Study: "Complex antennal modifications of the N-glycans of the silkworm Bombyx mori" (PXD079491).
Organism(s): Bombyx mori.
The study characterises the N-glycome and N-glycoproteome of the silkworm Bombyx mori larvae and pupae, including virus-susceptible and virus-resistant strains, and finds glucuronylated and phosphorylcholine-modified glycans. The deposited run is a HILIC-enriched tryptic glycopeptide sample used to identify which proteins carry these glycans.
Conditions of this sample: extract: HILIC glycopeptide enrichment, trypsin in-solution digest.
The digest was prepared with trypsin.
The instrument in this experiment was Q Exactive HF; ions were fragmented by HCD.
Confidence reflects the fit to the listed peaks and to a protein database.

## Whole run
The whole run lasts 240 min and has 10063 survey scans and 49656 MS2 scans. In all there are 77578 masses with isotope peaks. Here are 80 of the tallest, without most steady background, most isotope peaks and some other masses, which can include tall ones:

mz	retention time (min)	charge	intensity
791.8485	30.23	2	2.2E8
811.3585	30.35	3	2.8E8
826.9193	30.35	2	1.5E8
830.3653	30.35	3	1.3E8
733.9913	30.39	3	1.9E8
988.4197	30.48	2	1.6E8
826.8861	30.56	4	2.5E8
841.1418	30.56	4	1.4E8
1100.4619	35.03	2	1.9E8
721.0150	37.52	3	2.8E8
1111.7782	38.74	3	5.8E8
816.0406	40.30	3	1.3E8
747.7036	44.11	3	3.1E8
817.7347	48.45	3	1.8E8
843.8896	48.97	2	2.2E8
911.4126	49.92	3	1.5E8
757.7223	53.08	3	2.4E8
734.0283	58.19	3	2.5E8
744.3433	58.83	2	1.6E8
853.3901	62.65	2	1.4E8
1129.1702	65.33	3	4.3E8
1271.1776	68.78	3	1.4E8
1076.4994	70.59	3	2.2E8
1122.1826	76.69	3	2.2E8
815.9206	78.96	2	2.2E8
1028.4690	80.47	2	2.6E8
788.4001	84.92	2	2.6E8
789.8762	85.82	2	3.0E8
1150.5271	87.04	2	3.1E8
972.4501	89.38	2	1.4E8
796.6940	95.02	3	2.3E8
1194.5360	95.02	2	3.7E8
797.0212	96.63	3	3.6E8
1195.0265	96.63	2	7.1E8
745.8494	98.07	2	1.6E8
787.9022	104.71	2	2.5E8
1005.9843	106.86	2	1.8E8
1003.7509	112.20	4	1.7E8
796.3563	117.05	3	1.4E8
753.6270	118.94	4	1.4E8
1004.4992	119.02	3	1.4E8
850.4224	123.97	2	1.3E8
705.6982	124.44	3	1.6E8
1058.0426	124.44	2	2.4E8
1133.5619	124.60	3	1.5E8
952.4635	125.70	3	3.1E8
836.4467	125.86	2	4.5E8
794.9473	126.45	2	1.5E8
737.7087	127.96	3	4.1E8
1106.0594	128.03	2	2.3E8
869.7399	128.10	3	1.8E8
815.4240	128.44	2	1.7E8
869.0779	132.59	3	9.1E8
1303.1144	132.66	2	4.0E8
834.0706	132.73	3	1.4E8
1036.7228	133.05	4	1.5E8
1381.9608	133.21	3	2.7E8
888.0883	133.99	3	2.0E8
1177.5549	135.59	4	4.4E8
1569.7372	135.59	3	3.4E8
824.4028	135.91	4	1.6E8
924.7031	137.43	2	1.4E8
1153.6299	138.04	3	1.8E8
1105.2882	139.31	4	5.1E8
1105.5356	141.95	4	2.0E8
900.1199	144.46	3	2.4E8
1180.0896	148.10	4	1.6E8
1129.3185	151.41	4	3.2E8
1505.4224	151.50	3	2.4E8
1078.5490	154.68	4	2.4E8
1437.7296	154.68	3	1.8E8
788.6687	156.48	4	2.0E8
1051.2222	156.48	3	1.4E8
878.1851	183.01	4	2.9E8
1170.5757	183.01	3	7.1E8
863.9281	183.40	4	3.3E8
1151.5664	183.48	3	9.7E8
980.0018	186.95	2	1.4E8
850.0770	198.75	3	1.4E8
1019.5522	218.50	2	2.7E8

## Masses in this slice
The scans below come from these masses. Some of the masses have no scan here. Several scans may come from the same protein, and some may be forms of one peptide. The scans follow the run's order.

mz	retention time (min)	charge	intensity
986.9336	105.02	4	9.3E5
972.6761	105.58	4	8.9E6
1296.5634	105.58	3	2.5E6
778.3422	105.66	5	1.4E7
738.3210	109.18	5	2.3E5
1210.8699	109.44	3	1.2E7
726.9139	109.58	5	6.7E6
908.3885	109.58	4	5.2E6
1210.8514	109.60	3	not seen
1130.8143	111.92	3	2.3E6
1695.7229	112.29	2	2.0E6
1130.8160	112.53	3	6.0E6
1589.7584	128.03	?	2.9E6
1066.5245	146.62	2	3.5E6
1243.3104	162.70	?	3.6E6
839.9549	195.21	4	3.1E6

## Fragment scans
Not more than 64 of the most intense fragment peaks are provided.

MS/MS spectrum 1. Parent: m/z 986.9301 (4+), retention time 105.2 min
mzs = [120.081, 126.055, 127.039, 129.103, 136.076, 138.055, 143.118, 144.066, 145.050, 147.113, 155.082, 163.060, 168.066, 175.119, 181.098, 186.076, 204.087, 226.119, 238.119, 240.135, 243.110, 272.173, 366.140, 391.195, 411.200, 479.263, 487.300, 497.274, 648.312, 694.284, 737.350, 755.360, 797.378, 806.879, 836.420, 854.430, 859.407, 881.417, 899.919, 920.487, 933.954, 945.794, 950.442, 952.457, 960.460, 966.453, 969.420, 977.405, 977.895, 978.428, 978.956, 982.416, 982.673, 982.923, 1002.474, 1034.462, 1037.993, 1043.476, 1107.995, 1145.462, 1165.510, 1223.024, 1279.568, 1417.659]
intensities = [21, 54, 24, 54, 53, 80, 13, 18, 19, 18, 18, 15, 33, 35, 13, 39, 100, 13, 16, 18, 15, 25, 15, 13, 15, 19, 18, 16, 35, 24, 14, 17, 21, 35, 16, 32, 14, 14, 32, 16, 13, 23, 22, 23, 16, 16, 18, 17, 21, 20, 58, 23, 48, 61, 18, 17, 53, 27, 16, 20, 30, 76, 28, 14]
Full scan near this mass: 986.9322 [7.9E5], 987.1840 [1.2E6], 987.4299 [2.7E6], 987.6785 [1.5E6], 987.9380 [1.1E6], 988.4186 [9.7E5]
Labelled peaks: 175.119 = y1 +R, 272.173 = y2 +P, 487.300 = y4 +SK, 648.312 = y10^2, 806.879 = y13^2 +SET, 899.919 = y14^2 +W, 950.442 = y15^2 +T, 978.956 = y16^2 +G, 1043.476 = y17^2 +E, 1107.995 = y18^2 +E, 1165.510 = y19^2 +D, 1223.024 = y20^2 +D, 1279.568 = y21^2 +L, 1145.462 = b11, 694.284 = b13^2 +NQ, 1034.462 = y17-H2O^2, 240.135 = b2-H2O, 982.416 = precursor-H2O^4, 982.673 = precursor-NH3^4, 243.110 = int(GAN), 120.081 = immonium F, 982.923 = precursor-NH3^4 isotope
Possible identities:
  EKVEDEDGDGANQLDDEEGTWSETFQSHH(+57.02)DSKPR, probability 20%
  EKVEDEDGDGANQLDDEEGTWSETFQSH(+57.02)HDSKPR, probability 15%
Same sequence; the site is what is uncertain.
From: Glucosidase II subunit alpha (101739156, L8B8U1), if the peptide is right

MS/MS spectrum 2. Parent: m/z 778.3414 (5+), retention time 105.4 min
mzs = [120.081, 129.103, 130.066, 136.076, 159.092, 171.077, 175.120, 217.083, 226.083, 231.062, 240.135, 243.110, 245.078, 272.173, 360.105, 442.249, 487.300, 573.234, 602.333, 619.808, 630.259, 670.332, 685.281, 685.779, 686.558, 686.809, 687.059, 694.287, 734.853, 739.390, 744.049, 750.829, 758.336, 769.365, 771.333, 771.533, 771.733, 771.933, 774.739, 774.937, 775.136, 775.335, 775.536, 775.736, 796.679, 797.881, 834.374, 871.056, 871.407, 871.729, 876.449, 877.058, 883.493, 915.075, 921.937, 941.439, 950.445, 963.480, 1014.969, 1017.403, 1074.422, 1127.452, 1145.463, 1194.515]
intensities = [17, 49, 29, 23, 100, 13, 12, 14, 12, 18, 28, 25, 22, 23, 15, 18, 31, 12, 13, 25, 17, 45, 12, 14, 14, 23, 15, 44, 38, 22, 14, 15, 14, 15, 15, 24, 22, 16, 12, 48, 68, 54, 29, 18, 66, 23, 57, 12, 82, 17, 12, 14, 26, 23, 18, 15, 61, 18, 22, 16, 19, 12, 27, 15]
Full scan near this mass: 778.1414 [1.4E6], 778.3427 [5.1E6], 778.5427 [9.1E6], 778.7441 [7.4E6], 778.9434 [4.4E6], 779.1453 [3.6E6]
Labelled peaks: 175.120 = y1 +R, 272.173 = y2 +P, 487.300 = y4 +SK, 602.333 = y5 +D, 739.390 = y6 +H, 876.449 = y7 +H, 963.480 = y8 +S, 619.808 = y10^2 +FQ, 670.332 = y11^2 +T, 734.853 = y12^2 +E, 871.407 = y14^2 +WS, 921.937 = y15^2 +T, 950.445 = y16^2 +G, 1014.969 = y17^2 +E, 758.336 = y19^3 +DE, 1194.515 = y20^2 +D, 796.679 = y20^3, 834.374 = y21^3 +L, 877.058 = y22^3 +Q, 915.075 = y23^3 +N, 1017.403 = b9, 1074.422 = b10 +G, 1145.463 = b11 +A, 573.234 = b11^2, 630.259 = b12^2 +N, 694.287 = b13^2 +Q, 750.829 = b14^2 +L, 769.365 = y13-H2O^2, 941.439 = y16-H2O^2, 240.135 = b2-H2O, 1127.452 = b11-H2O, 685.281 = b13-H2O^2, 685.779 = b13-NH3^2, 774.739 = precursor-H2O^5, 774.937 = precursor-NH3^5, 217.083 = int(SE), 231.062 = int(DD), 243.110 = int(NQ), 245.078 = int(ED), 360.105 = int(DED), 120.081 = immonium F, 159.092 = immonium W, 775.136 = precursor-NH3^5 isotope, 775.335 = precursor-NH3^5 2nd isotope, 775.536 = precursor-NH3^5 3rd isotope
Possible identities:
  EKVEDEDGDGANQLDDEEGTWSETFQSHHDSKPR, probability 99%
From: Glucosidase II subunit alpha (101739156, L8B8U1)

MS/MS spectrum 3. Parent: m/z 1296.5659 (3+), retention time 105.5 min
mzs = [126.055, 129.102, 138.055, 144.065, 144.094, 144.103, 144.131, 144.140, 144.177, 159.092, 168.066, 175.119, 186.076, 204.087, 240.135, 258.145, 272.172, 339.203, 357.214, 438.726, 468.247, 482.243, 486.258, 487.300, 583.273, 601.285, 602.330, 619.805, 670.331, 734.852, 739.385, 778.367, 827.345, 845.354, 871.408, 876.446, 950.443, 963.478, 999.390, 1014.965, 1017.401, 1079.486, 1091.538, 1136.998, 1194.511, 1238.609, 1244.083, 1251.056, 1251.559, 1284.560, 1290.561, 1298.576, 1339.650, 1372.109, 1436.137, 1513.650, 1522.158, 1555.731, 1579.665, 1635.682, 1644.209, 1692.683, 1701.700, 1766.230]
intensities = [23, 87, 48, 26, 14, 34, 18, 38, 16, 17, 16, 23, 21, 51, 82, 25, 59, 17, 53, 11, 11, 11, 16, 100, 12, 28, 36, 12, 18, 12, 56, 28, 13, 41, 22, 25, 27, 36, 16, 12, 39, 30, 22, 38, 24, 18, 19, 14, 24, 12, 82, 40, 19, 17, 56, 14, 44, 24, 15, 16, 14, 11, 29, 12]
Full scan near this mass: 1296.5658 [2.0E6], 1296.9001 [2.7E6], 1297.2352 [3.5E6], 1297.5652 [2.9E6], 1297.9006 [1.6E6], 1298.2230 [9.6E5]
Same neutral mass as scan 2, at another charge and at about the same time. Shared peaks include that scan's y8, y10^2, y11^2, y12^2, y14^2, y16^2, y17^2 and y20^2.
Labelled peaks: 175.119 = y1 +R, 272.172 = y2 +P, 487.300 = y4 +SK, 602.330 = y5 +D, 739.385 = y6 +H, 876.446 = y7 +H, 438.726 = y7^2, 963.478 = y8 +S, 482.243 = y8^2, 1091.538 = y9 +Q, 1238.609 = y10 +F, 619.805 = y10^2, 1339.650 = y11 +T, 670.331 = y11^2, 734.852 = y12^2 +E, 1555.731 = y13 +S, 778.367 = y13^2, 871.408 = y14^2 +W, 950.443 = y16^2 +GT, 1014.965 = y17^2 +E, 1079.486 = y18^2 +E, 1136.998 = y19^2 +D, 1194.511 = y20^2 +D, 1251.056 = y21^2 +L, 1372.109 = y23^2 +NQ, 1436.137 = y25^2 +GA, 1522.158 = y27^2 +GD, 1579.665 = y28^2 +D, 1644.209 = y29^2 +E, 1701.700 = y30^2 +D, 1766.230 = y31^2 +E, 258.145 = b2 +EK, 357.214 = b3 +V, 486.258 = b4 +E, 601.285 = b5 +D, 845.354 = b7 +ED, 1017.401 = b9 +GD, 1513.650 = y27-NH3^2, 1635.682 = y29-NH3^2, 240.135 = b2-H2O, 339.203 = b3-H2O, 468.247 = b4-H2O, 583.273 = b5-H2O, 827.345 = b7-H2O, 999.390 = b9-H2O, 1692.683 = b30-NH3^2, 1290.561 = precursor-H2O^3, 159.092 = immonium W, 1251.559 = y21^2 isotope
Possible identities:
  EKVEDEDGDGANQLDDEEGTWSETFQSHHDSKPR, probability 99%
From: Glucosidase II subunit alpha (101739156, L8B8U1)

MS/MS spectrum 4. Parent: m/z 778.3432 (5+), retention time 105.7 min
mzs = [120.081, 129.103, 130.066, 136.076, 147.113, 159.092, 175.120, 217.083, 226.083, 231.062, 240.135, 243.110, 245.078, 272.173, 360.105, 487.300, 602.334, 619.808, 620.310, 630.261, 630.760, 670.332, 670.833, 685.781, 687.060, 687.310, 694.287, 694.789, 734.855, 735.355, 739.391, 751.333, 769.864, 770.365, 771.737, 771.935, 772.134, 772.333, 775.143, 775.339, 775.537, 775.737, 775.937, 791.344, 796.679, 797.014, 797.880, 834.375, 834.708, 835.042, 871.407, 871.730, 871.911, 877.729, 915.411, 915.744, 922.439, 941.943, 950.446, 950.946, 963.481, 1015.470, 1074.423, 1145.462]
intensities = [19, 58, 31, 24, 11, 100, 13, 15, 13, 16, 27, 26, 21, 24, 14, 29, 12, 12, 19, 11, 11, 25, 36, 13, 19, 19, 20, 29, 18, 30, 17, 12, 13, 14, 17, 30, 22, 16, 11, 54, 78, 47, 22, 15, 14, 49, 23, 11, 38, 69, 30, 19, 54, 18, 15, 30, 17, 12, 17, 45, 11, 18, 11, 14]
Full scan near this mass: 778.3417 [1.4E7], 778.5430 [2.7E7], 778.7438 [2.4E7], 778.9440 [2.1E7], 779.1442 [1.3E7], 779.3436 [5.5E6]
Same neutral mass as scan 3, at another charge and at about the same time. The peaks in common include scan 3's y5, y6, y8, y10^2, y11^2, y12^2, y14^2 and y16^2.
Labelled peaks: 175.120 = y1 +R, 272.173 = y2 +P, 487.300 = y4 +SK, 602.334 = y5 +D, 739.391 = y6 +H, 963.481 = y8 +SH, 619.808 = y10^2 +FQ, 670.332 = y11^2 +T, 734.855 = y12^2 +E, 871.407 = y14^2 +WS, 950.446 = y16^2 +GT, 796.679 = y20^3, 834.375 = y21^3 +L, 1074.423 = b10, 1145.462 = b11 +A, 630.261 = b12^2 +N, 694.287 = b13^2 +Q, 769.864 = y13-NH3^2, 240.135 = b2-H2O, 243.110 = int(GAN), 360.105 = int(DED), 120.081 = immonium F, 159.092 = immonium W, 620.310 = y10^2 isotope, 630.760 = b12^2 isotope, 670.833 = y11^2 isotope, 694.789 = b13^2 isotope, 735.355 = y12^2 isotope, 770.365 = y13-NH3^2 isotope, 871.911 = y14^2 isotope
Possible identities:
  EKVEDEDGDGANQLDDEEGTWSETFQSHHDSKPR, probability 90%
From: Glucosidase II subunit alpha (101739156, L8B8U1)

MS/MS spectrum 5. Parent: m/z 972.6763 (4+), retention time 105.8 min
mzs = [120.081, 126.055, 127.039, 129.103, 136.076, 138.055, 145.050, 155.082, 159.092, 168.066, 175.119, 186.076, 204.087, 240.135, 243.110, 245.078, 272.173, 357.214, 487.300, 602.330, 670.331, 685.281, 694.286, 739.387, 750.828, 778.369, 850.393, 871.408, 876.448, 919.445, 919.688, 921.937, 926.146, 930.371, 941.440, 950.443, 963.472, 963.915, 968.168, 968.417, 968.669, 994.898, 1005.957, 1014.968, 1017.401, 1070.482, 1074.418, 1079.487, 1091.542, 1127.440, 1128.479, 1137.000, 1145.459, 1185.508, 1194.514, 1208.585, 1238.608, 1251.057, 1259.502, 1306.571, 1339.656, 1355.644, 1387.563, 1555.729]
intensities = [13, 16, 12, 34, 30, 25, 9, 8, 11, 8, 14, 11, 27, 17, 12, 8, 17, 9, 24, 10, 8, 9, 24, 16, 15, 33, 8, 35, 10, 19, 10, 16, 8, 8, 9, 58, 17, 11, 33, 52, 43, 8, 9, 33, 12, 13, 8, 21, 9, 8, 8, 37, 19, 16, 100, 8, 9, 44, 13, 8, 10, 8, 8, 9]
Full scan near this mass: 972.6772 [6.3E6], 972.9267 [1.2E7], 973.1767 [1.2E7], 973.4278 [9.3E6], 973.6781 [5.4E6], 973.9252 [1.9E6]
The same neutral mass as scan 3, at another charge and at about the same time. Shared peaks include that scan's y13^2, y14^2, y16^2, y17^2, y18^2, y19^2, y20^2 and y21^2.
Labelled peaks: 175.119 = y1 +R, 272.173 = y2 +P, 487.300 = y4 +SK, 602.330 = y5 +D, 739.387 = y6 +H, 876.448 = y7 +H, 963.472 = y8 +S, 1091.542 = y9 +Q, 1238.608 = y10 +F, 1339.656 = y11 +T, 670.331 = y11^2, 1555.729 = y13 +SE, 778.369 = y13^2, 871.408 = y14^2 +W, 921.937 = y15^2 +T, 950.443 = y16^2 +G, 1014.968 = y17^2 +E, 1079.487 = y18^2 +E, 1137.000 = y19^2 +D, 1194.514 = y20^2 +D, 1251.057 = y21^2 +L, 357.214 = b3 +EKV, 1017.401 = b9, 1074.418 = b10 +G, 1145.459 = b11 +A, 1259.502 = b12 +N, 1387.563 = b13 +Q, 694.286 = b13^2, 750.828 = b14^2 +L, 930.371 = b17^2 +DDE, 994.898 = b18^2 +E, 941.440 = y16-H2O^2, 1005.957 = y17-H2O^2, 1070.482 = y18-H2O^2, 1128.479 = y19-NH3^2, 1185.508 = y20-H2O^2, 1306.571 = y22-NH3^2, 240.135 = b2-H2O, 685.281 = b13-H2O^2, 968.168 = precursor-H2O^4, 968.417 = precursor-NH3^4, 243.110 = int(NQ), 245.078 = int(ED), 120.081 = immonium F, 159.092 = immonium W, 968.669 = precursor-NH3^4 isotope
Possible identities:
  EKVEDEDGDGANQLDDEEGTWSETFQSHHDSKPR, probability 99%
From: Glucosidase II subunit alpha (101739156, L8B8U1)

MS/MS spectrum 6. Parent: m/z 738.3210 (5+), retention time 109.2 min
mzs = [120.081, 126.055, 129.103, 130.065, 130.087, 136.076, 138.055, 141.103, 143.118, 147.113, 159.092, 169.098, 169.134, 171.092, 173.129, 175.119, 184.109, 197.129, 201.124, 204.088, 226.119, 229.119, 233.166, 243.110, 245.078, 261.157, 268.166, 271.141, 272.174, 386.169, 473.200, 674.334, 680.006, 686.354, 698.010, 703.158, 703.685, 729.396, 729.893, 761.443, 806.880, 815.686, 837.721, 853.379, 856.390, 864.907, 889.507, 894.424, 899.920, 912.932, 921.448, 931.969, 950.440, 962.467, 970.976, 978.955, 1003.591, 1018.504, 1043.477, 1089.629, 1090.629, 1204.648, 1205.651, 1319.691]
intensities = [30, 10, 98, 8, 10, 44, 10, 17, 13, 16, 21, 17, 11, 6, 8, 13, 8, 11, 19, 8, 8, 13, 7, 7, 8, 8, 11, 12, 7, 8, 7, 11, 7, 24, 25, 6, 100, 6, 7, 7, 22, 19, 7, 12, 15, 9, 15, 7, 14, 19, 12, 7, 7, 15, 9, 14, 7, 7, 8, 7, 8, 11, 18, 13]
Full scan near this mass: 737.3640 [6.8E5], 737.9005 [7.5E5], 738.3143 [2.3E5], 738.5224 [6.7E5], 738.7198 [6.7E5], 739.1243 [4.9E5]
Labelled peaks: 175.119 = y1 +R, 272.174 = y2 +P, 806.880 = y13^2, 899.920 = y14^2 +W, 950.440 = y15^2 +T, 978.955 = y16^2 +G, 1043.477 = y17^2 +E, 815.686 = y20^3 +DDE, 853.379 = y21^3 +L, 229.119 = b2 +VE, 201.124 = a2, 243.110 = int(GAN), 120.081 = immonium F, 159.092 = immonium W
Possible identities:
  VEDEDGDGANQLDDEEGTWSETFQSHH(+57.02)DSKPR, probability 15%
  VEDEDGDGANQLDDEEGTWSETFQSH(+57.02)HDSKPR, probability 15%
Same sequence; the site is what is uncertain.
From: Glucosidase II subunit alpha (101739156, L8B8U1), if the peptide is right

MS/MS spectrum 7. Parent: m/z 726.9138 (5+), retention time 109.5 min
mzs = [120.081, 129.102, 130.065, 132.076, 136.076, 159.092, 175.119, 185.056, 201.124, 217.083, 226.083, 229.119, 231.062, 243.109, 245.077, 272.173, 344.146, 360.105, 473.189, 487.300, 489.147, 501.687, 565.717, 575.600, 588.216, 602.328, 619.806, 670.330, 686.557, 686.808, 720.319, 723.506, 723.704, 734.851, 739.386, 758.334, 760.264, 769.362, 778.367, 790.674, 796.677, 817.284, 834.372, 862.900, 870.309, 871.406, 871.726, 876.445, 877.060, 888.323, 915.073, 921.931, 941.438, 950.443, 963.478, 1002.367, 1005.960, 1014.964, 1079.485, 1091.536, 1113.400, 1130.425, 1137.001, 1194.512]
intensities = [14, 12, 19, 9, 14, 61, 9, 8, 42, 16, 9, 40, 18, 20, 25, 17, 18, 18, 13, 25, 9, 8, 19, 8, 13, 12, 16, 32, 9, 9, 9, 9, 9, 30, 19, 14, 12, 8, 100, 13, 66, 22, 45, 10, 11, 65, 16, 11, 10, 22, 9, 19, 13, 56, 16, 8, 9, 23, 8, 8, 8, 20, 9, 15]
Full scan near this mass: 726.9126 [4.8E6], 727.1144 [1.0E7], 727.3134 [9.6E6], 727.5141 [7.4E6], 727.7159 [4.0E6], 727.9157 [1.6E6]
Against scan 2, this peptide measures about 257.14 Da lighter. The peaks in common include that scan's y16^2, y17^2, y19^3, y20^2, y20^3, y21^3, y22^3 and y23^3. Shifted by that mass: scan 2's b9 to 760.264 (b7 here), b10 to 817.284 (b8 here), b11 to 888.323 (b9 here).
Labelled peaks: 175.119 = y1 +R, 272.173 = y2 +P, 487.300 = y4 +SK, 602.328 = y5 +D, 739.386 = y6 +H, 876.445 = y7 +H, 963.478 = y8 +S, 1091.536 = y9 +Q, 619.806 = y10^2 +F, 670.330 = y11^2 +T, 734.851 = y12^2 +E, 778.367 = y13^2 +S, 871.406 = y14^2 +W, 921.931 = y15^2 +T, 950.443 = y16^2 +G, 1014.964 = y17^2 +E, 1079.485 = y18^2 +E, 1137.001 = y19^2 +D, 758.334 = y19^3, 1194.512 = y20^2 +D, 796.677 = y20^3, 834.372 = y21^3 +L, 877.060 = y22^3 +Q, 915.073 = y23^3 +N, 229.119 = b2 +VE, 344.146 = b3 +D, 473.189 = b4 +E, 588.216 = b5 +D, 760.264 = b7 +GD, 817.284 = b8 +G, 888.323 = b9 +A, 1002.367 = b10 +N, 1130.425 = b11 +Q, 769.362 = y13-H2O^2, 862.900 = y14-NH3^2, 941.438 = y16-H2O^2, 1005.960 = y17-H2O^2, 870.309 = b9-H2O, 1113.400 = b11-NH3, 201.124 = a2, 723.506 = precursor-NH3^5, 217.083 = int(SE), 231.062 = int(DD), 243.109 = int(NQ), 245.077 = int(ED), 360.105 = int(DED), 489.147 = int(EDED), 120.081 = immonium F, 159.092 = immonium W, 723.704 = precursor-NH3^5 isotope
Possible identities:
  VEDEDGDGANQLDDEEGTWSETFQSHHDSKPR, probability 99%
From: Glucosidase II subunit alpha (101739156, L8B8U1)

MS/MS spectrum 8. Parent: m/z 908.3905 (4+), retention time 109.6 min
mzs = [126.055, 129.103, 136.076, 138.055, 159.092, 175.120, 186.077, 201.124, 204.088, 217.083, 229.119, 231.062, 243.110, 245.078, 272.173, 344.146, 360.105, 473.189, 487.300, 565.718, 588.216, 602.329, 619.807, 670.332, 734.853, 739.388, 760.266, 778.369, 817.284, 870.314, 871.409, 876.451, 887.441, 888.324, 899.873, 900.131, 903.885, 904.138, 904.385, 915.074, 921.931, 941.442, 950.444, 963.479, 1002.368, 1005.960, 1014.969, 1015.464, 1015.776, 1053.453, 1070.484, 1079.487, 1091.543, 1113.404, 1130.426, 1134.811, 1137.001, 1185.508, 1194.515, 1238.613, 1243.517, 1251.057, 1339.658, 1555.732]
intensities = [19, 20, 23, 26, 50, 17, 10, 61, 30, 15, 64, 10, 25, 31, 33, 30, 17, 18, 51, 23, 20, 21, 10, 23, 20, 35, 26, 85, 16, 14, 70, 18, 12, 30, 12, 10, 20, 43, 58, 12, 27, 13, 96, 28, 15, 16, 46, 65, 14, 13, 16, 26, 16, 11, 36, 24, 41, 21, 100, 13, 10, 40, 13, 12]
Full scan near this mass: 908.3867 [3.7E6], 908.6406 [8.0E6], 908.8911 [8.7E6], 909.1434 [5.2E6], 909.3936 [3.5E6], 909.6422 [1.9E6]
The same neutral mass as scan 7, in a different charge state and at about the same time. The peaks in common include scan 7's y14^2, y15^2, y16^2, y17^2, y18^2, y19^2, y20^2 and y23^3.
Labelled peaks: 175.120 = y1 +R, 272.173 = y2 +P, 487.300 = y4 +SK, 602.329 = y5 +D, 739.388 = y6 +H, 876.451 = y7 +H, 963.479 = y8 +S, 1091.543 = y9 +Q, 1238.613 = y10 +F, 619.807 = y10^2, 1339.658 = y11 +T, 670.332 = y11^2, 734.853 = y12^2 +E, 1555.732 = y13 +S, 778.369 = y13^2, 871.409 = y14^2 +W, 921.931 = y15^2 +T, 950.444 = y16^2 +G, 1014.969 = y17^2 +E, 1079.487 = y18^2 +E, 1137.001 = y19^2 +D, 1194.515 = y20^2 +D, 1251.057 = y21^2 +L, 915.074 = y23^3 +NQ, 1053.453 = y28^3, 1134.811 = y30^3 +DE, 229.119 = b2 +VE, 344.146 = b3 +D, 473.189 = b4 +E, 588.216 = b5 +D, 760.266 = b7 +GD, 817.284 = b8 +G, 888.324 = b9 +A, 1002.368 = b10 +N, 1130.426 = b11 +Q, 1243.517 = b12 +L, 941.442 = y16-H2O^2, 1005.960 = y17-H2O^2, 1070.484 = y18-H2O^2, 1185.508 = y20-H2O^2, 870.314 = b9-H2O, 1113.404 = b11-NH3, 201.124 = a2, 903.885 = precursor-H2O^4, 904.138 = precursor-NH3^4, 217.083 = int(SE), 231.062 = int(DD), 243.110 = int(NQ), 245.078 = int(ED), 360.105 = int(DED), 159.092 = immonium W, 904.385 = precursor-NH3^4 isotope, 1015.464 = y17^2 isotope
Possible identities:
  VEDEDGDGANQLDDEEGTWSETFQSHHDSKPR, probability 99%
From: Glucosidase II subunit alpha (101739156, L8B8U1)

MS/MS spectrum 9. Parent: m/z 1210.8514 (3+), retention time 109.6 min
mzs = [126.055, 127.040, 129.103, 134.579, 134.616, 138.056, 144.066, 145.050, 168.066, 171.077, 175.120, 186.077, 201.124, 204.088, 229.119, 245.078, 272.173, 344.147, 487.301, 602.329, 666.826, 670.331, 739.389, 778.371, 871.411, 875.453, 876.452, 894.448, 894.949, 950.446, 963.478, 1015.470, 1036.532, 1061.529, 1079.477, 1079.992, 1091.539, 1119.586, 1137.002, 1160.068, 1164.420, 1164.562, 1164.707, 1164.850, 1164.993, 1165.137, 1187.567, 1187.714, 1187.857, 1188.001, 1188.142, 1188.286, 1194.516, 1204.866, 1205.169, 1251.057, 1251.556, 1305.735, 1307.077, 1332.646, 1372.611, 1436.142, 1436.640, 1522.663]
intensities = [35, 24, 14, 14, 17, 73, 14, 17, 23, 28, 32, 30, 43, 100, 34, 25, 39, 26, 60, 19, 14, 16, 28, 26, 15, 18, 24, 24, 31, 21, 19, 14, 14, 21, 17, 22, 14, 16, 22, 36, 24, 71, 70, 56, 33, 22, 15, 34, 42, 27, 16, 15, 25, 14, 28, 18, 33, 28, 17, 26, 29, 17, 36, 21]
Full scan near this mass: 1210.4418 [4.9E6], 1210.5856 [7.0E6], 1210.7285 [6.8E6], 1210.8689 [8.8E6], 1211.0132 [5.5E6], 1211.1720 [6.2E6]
Same neutral mass as scan 7, at another charge and at about the same time. The peaks in common include scan 7's y8, y9, y11^2, y13^2, y14^2, y16^2, y19^2 and y20^2.
Labelled peaks: 175.120 = y1 +R, 272.173 = y2 +P, 487.301 = y4 +SK, 602.329 = y5 +D, 739.389 = y6 +H, 876.452 = y7 +H, 963.478 = y8 +S, 1091.539 = y9 +Q, 670.331 = y11^2 +TF, 778.371 = y13^2 +SE, 871.411 = y14^2 +W, 950.446 = y16^2 +GT, 1137.002 = y19^2 +DEE, 1194.516 = y20^2 +D, 1251.057 = y21^2 +L, 1436.142 = y25^2, 229.119 = b2 +VE, 344.147 = b3 +D, 201.124 = a2, 1205.169 = precursor-NH3^3, 1251.556 = y21^2 isotope, 1436.640 = y25^2 isotope
Possible identities:
  VEDEDGDGANQLDDEEGTWSETFQSHHDSKPR, probability 99%
From: Glucosidase II subunit alpha (101739156, L8B8U1)

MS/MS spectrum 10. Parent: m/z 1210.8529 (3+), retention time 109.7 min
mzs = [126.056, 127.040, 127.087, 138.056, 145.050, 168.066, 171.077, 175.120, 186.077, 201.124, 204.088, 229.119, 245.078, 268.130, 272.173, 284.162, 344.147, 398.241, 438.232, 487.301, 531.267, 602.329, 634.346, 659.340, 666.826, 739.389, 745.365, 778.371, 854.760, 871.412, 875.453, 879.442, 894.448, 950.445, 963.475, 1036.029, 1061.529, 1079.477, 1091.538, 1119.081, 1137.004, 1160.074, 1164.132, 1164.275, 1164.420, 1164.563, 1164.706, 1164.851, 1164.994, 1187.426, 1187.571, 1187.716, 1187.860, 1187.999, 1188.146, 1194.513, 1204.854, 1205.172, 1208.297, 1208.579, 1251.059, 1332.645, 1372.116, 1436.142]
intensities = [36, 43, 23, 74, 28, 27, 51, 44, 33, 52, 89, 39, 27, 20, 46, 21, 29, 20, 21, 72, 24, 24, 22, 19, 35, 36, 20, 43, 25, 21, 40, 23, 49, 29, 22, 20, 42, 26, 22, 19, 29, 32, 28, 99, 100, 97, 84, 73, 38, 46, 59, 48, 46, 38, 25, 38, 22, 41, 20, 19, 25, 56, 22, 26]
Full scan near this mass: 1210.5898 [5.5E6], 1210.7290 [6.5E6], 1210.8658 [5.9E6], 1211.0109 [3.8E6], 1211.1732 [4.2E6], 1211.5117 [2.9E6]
The same neutral mass as scan 8, at another charge and at about the same time. Recurring here: that scan's y8, y9, y13^2, y14^2, y16^2, y19^2, y20^2 and y21^2.
Labelled peaks: 175.120 = y1 +R, 272.173 = y2 +P, 487.301 = y4 +SK, 602.329 = y5 +D, 739.389 = y6 +H, 963.475 = y8 +SH, 1091.538 = y9 +Q, 778.371 = y13^2, 871.412 = y14^2 +W, 950.445 = y16^2 +GT, 1137.004 = y19^2 +DEE, 1194.513 = y20^2 +D, 1251.059 = y21^2 +L, 1372.116 = y23^2 +NQ, 1436.142 = y25^2 +GA, 229.119 = b2 +VE, 344.147 = b3 +D, 201.124 = a2, 1204.854 = precursor-H2O^3, 1205.172 = precursor-NH3^3
Possible identities:
  VEDEDGDGANQLDDEEGTWSETFQSHHDSKPR, probability 99%
From: Glucosidase II subunit alpha (101739156, L8B8U1)

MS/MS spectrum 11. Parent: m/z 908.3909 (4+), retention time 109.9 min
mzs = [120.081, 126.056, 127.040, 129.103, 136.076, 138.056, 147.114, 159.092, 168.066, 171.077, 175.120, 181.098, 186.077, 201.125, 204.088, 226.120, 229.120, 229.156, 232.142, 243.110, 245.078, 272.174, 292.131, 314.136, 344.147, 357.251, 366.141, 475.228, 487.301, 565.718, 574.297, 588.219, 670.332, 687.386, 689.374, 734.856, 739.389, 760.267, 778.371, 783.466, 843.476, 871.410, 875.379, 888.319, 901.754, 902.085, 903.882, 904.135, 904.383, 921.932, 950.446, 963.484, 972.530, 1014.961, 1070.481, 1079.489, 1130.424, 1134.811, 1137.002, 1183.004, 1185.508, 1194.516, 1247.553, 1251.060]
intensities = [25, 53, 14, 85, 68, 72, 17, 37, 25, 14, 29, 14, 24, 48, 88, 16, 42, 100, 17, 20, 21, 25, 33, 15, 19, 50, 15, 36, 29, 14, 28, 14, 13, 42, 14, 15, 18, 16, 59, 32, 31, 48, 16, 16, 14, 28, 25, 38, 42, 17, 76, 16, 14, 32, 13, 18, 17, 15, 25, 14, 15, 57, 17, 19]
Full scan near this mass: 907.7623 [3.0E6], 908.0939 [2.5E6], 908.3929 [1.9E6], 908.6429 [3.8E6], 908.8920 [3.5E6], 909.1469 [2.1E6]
The same precursor as scan 8 and at about the same time. Shared peaks include that scan's y15^2, y16^2, y17^2, y18^2, y19^2, y20^2, y21^2 and y30^3.
Labelled peaks: 175.120 = y1 +R, 272.174 = y2 +P, 487.301 = y4 +SK, 739.389 = y6 +HD, 963.484 = y8 +SH, 670.332 = y11^2 +TFQ, 734.856 = y12^2 +E, 778.371 = y13^2 +S, 871.410 = y14^2 +W, 921.932 = y15^2 +T, 950.446 = y16^2 +G, 1014.961 = y17^2 +E, 1079.489 = y18^2 +E, 1137.002 = y19^2 +D, 1194.516 = y20^2 +D, 1251.060 = y21^2 +L, 1134.811 = y30^3, 229.120 = b2 +VE, 344.147 = b3 +D, 588.219 = b5 +ED, 760.267 = b7 +GD, 888.319 = b9 +GA, 1130.424 = b11 +NQ, 1070.481 = y18-H2O^2, 1185.508 = y20-H2O^2, 201.125 = a2, 903.882 = precursor-H2O^4, 904.135 = precursor-NH3^4, 243.110 = int(NQ), 245.078 = int(ED), 120.081 = immonium F, 159.092 = immonium W, 904.383 = precursor-NH3^4 isotope
Possible identities:
  VEDEDGDGANQLDDEEGTWSETFQSHHDSKPR, probability 99%
From: Glucosidase II subunit alpha (101739156, L8B8U1)

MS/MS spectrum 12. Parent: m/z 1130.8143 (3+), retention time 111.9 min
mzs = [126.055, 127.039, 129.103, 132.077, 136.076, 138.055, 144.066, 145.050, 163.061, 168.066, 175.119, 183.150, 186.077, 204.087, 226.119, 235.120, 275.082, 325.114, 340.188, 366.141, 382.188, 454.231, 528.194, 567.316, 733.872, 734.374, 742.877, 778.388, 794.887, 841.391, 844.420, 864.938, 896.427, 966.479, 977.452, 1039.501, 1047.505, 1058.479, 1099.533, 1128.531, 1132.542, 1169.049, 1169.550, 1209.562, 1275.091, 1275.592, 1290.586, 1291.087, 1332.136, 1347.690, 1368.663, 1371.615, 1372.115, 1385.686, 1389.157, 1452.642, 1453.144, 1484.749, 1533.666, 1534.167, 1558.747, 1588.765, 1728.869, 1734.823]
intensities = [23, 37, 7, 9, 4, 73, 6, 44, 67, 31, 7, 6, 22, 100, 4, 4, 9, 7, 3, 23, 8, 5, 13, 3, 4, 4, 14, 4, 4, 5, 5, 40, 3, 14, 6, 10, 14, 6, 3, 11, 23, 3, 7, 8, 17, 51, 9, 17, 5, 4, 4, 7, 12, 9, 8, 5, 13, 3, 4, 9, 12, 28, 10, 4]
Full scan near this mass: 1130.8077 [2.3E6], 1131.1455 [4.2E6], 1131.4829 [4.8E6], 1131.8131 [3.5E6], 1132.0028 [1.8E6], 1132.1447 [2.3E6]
Labelled peaks: -
Possible identities: unknown

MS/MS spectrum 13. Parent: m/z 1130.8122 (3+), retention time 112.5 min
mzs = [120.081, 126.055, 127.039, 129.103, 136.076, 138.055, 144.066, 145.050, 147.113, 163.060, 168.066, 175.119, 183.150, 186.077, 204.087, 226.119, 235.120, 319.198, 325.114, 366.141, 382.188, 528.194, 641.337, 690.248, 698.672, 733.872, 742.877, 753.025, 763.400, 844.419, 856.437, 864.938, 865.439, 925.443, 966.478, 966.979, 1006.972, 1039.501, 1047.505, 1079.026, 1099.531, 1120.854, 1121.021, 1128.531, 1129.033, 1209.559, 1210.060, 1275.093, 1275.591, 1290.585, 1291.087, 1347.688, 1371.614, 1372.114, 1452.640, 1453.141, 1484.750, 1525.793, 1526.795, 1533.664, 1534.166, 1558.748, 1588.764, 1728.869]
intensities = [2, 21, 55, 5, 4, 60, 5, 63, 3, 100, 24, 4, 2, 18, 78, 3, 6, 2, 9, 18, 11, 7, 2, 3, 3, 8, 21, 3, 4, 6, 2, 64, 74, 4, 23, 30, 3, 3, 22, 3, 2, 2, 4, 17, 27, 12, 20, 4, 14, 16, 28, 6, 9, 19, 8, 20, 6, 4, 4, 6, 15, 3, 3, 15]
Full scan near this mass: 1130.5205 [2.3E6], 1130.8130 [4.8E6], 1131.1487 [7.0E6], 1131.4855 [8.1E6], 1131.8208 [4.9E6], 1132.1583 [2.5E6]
Labelled peaks: 147.113 = y1 +K, 319.198 = y3 +TA, 641.337 = y12^2, 382.188 = b3 +FPH, 129.103 = y1-H2O, 138.055 = oxonium HexNAc fragment, 144.066 = oxonium HexNAc fragment, 168.066 = oxonium HexNAc-2H2O, 186.077 = oxonium HexNAc-H2O, 204.087 = oxonium HexNAc, 366.141 = oxonium HexHexNAc, 528.194 = oxonium Hex2HexNAc, 698.672 = Y3^3, 763.400 = Y0^2, 864.938 = Y1^2, 966.478 = Y2^2, 1047.505 = Y3^2, 1128.531 = Y4^2, 1209.559 = Y5^2, 1525.793 = Y0, 1728.869 = Y1, 120.081 = immonium F, 865.439 = Y1^2 isotope, 966.979 = Y2^2 isotope, 1129.033 = Y4^2 isotope, 1210.060 = Y5^2 isotope, 1526.795 = Y0 isotope
Possible identities:
  FPHPAEMVAN(+1864.63)LTAK, probability 90%
From: Glucosidase II subunit alpha (101739156, L8B8U1)

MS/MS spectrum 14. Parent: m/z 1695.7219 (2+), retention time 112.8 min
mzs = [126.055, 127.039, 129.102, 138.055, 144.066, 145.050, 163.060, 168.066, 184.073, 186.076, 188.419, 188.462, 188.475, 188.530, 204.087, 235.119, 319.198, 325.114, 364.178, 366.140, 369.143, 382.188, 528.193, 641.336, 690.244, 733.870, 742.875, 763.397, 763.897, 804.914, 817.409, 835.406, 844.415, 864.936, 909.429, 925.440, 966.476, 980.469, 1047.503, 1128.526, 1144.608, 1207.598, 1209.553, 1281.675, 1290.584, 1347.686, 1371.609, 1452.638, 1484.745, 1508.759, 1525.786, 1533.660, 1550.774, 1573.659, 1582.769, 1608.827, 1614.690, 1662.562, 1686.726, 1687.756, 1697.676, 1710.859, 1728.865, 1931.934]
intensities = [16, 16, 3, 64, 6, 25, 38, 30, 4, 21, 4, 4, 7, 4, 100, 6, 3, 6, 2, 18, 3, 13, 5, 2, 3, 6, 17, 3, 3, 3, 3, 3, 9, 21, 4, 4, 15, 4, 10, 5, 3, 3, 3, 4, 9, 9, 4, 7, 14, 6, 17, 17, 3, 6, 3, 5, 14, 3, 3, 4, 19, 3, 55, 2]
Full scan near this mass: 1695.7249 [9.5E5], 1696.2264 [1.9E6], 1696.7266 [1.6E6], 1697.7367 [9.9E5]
Labelled peaks: 319.198 = y3 +TAK, 1144.608 = y11, 1281.675 = y12 +H, 641.336 = y12^2, 382.188 = b3 +FPH, 909.429 = b8, 980.469 = b9 +A, 1207.598 = b11 +NL, 129.102 = y1-H2O, 364.178 = b3-H2O, 138.055 = oxonium HexNAc fragment, 144.066 = oxonium HexNAc fragment, 168.066 = oxonium HexNAc-2H2O, 186.076 = oxonium HexNAc-H2O, 204.087 = oxonium HexNAc, 366.140 = oxonium HexHexNAc, 528.193 = oxonium Hex2HexNAc, 763.397 = Y0^2, 864.936 = Y1^2, 966.476 = Y2^2, 1047.503 = Y3^2, 1128.526 = Y4^2, 1209.553 = Y5^2, 1525.786 = Y0, 1728.865 = Y1, 1931.934 = Y2, 235.119 = int(PH), 763.897 = Y0^2 isotope
Possible identities:
  FPHPAEMVAN(+1864.63)LTAK, probability 90%
From: Glucosidase II subunit alpha (101739156, L8B8U1)

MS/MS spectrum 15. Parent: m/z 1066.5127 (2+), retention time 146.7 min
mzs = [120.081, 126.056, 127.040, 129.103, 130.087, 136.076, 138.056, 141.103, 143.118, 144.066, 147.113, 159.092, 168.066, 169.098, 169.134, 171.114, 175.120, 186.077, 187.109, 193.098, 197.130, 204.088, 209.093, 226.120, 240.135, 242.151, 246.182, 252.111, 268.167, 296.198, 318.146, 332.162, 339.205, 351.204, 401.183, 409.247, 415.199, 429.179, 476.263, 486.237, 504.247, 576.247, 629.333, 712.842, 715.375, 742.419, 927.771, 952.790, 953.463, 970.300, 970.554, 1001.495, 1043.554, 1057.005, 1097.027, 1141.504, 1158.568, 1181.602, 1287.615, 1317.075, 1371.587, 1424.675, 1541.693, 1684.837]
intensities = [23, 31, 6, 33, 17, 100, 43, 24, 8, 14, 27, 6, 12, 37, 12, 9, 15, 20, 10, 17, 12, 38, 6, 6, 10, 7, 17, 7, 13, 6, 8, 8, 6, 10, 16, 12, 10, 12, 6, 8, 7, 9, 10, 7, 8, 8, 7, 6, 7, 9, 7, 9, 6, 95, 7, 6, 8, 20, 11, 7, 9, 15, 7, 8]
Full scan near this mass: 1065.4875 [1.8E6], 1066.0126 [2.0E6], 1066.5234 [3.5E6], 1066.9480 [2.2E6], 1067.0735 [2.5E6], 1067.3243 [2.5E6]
Labelled peaks: 147.113 = y1 +K, 246.182 = y2 +V, 409.247 = y3 +Y, 629.333 = y5 +GY, 742.419 = y6 +L, 1043.554 = y9 +ATE, 1158.568 = y10 +D, 1287.615 = y11 +E, 1424.675 = y12 +H, 712.842 = y12^2, 1684.837 = y14 +FL, 1001.495 = y17^2 +PGY, 129.103 = y1-H2O, 130.087 = y1-NH3, 209.093 = b2-H2O, 429.179 = b4-H2O, 576.247 = b5-H2O, 1141.504 = b10-H2O, 1371.587 = b12-H2O, 1541.693 = b14-H2O, 1057.005 = precursor-H2O^2, 143.118 = int(LG-CO), 171.114 = int(LG), 318.146 = int(PGY), 120.081 = immonium F, 136.076 = immonium Y
Possible identities:
  EPGYFLHEDATELGYYVK via the M+1 peak, probability 99%
From: Glucosidase II subunit alpha (101739156, L8B8U1)

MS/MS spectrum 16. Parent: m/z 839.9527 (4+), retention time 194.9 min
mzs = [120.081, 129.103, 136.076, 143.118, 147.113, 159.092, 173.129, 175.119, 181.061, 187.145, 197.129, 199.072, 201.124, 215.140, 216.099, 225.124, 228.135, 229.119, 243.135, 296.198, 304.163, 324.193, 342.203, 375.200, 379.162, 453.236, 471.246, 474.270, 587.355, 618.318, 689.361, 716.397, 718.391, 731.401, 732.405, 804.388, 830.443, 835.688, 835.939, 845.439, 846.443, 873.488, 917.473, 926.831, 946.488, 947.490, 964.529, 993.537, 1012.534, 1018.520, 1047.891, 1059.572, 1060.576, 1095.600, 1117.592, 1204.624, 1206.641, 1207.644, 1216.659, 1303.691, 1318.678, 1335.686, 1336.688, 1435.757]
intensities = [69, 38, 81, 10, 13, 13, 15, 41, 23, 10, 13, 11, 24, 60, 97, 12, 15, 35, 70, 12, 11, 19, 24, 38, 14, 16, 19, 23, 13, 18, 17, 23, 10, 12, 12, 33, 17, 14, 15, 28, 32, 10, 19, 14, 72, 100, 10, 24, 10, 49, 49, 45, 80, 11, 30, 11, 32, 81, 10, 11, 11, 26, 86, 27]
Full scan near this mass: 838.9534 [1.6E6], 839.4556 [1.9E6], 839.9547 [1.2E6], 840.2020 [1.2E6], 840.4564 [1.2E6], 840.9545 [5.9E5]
Labelled peaks: 175.119 = y1 +R, 618.318 = y5, 689.361 = y6 +A, 804.388 = y7 +D, 917.473 = y8 +I, 1018.520 = y9 +T, 1117.592 = y10 +V, 1216.659 = y11 +V, 1012.534 = y19^2, 926.831 = y26^3, 964.529 = y27^3 +L, 993.537 = y28^3 +S, 1047.891 = y29^3 +Y, 216.099 = b2 +SQ, 379.162 = b3 +Y, 199.072 = b2-NH3, 835.688 = precursor-NH3^4, 136.076 = immonium Y, 835.939 = precursor-NH3^4 isotope
Possible identities:
  SQYSLNLDSILVHGNVLSAEVVTIDAADEKR, probability 90%
From: Glucosidase II subunit alpha (101739156, L8B8U1)
Probable co-eluting peptide: ELVEFLTEEIVAER (2+), giving 243.135 = b2, 304.163 = y2, 342.203 = b3, 375.200 = y3, 471.246 = b4, 474.270 = y4, 587.355 = y5, 716.397 = y6, 731.401 = b6, 845.439 = y7, 946.488 = y8, 1059.572 = y9, 1206.641 = y10, 1335.686 = y11

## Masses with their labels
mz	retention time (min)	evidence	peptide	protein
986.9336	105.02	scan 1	EKVEDEDGDGANQLDDEEGTWSETFQSHH(+57.02)DSKPR (only a guess)	Glucosidase II subunit alpha (L8B8U1), if the peptide is right
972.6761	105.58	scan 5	EKVEDEDGDGANQLDDEEGTWSETFQSHHDSKPR	Glucosidase II subunit alpha (L8B8U1)
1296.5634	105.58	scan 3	EKVEDEDGDGANQLDDEEGTWSETFQSHHDSKPR	Glucosidase II subunit alpha (L8B8U1)
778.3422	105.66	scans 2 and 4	EKVEDEDGDGANQLDDEEGTWSETFQSHHDSKPR	Glucosidase II subunit alpha (L8B8U1)
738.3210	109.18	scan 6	VEDEDGDGANQLDDEEGTWSETFQSHH(+57.02)DSKPR (only a guess)	Glucosidase II subunit alpha (L8B8U1), if the peptide is right
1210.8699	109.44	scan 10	VEDEDGDGANQLDDEEGTWSETFQSHHDSKPR	Glucosidase II subunit alpha (L8B8U1)
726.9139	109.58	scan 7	VEDEDGDGANQLDDEEGTWSETFQSHHDSKPR	Glucosidase II subunit alpha (L8B8U1)
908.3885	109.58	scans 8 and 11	VEDEDGDGANQLDDEEGTWSETFQSHHDSKPR	Glucosidase II subunit alpha (L8B8U1)
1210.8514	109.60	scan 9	VEDEDGDGANQLDDEEGTWSETFQSHHDSKPR	Glucosidase II subunit alpha (L8B8U1)
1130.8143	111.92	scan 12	unknown	-
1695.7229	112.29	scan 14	FPHPAEMVAN(+1864.63)LTAK	Glucosidase II subunit alpha (L8B8U1)
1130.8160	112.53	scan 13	FPHPAEMVAN(+1864.63)LTAK	Glucosidase II subunit alpha (L8B8U1)
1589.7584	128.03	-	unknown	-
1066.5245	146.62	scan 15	EPGYFLHEDATELGYYVK via the M+1 peak	Glucosidase II subunit alpha (L8B8U1)
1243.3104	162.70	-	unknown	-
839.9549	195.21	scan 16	SQYSLNLDSILVHGNVLSAEVVTIDAADEKR	Glucosidase II subunit alpha (L8B8U1)

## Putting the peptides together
- Scans 2, 3, 4, 5, 7, 8, 9, 10, 11, 13, 14, 15 and 16: 5 peptides of Glucosidase II subunit alpha (101739156, L8B8U1). These scans cover residues 45-75, 180-213, 418-431 and 446-463 of its 925 residues. Scans 1 and 6 may belong here too.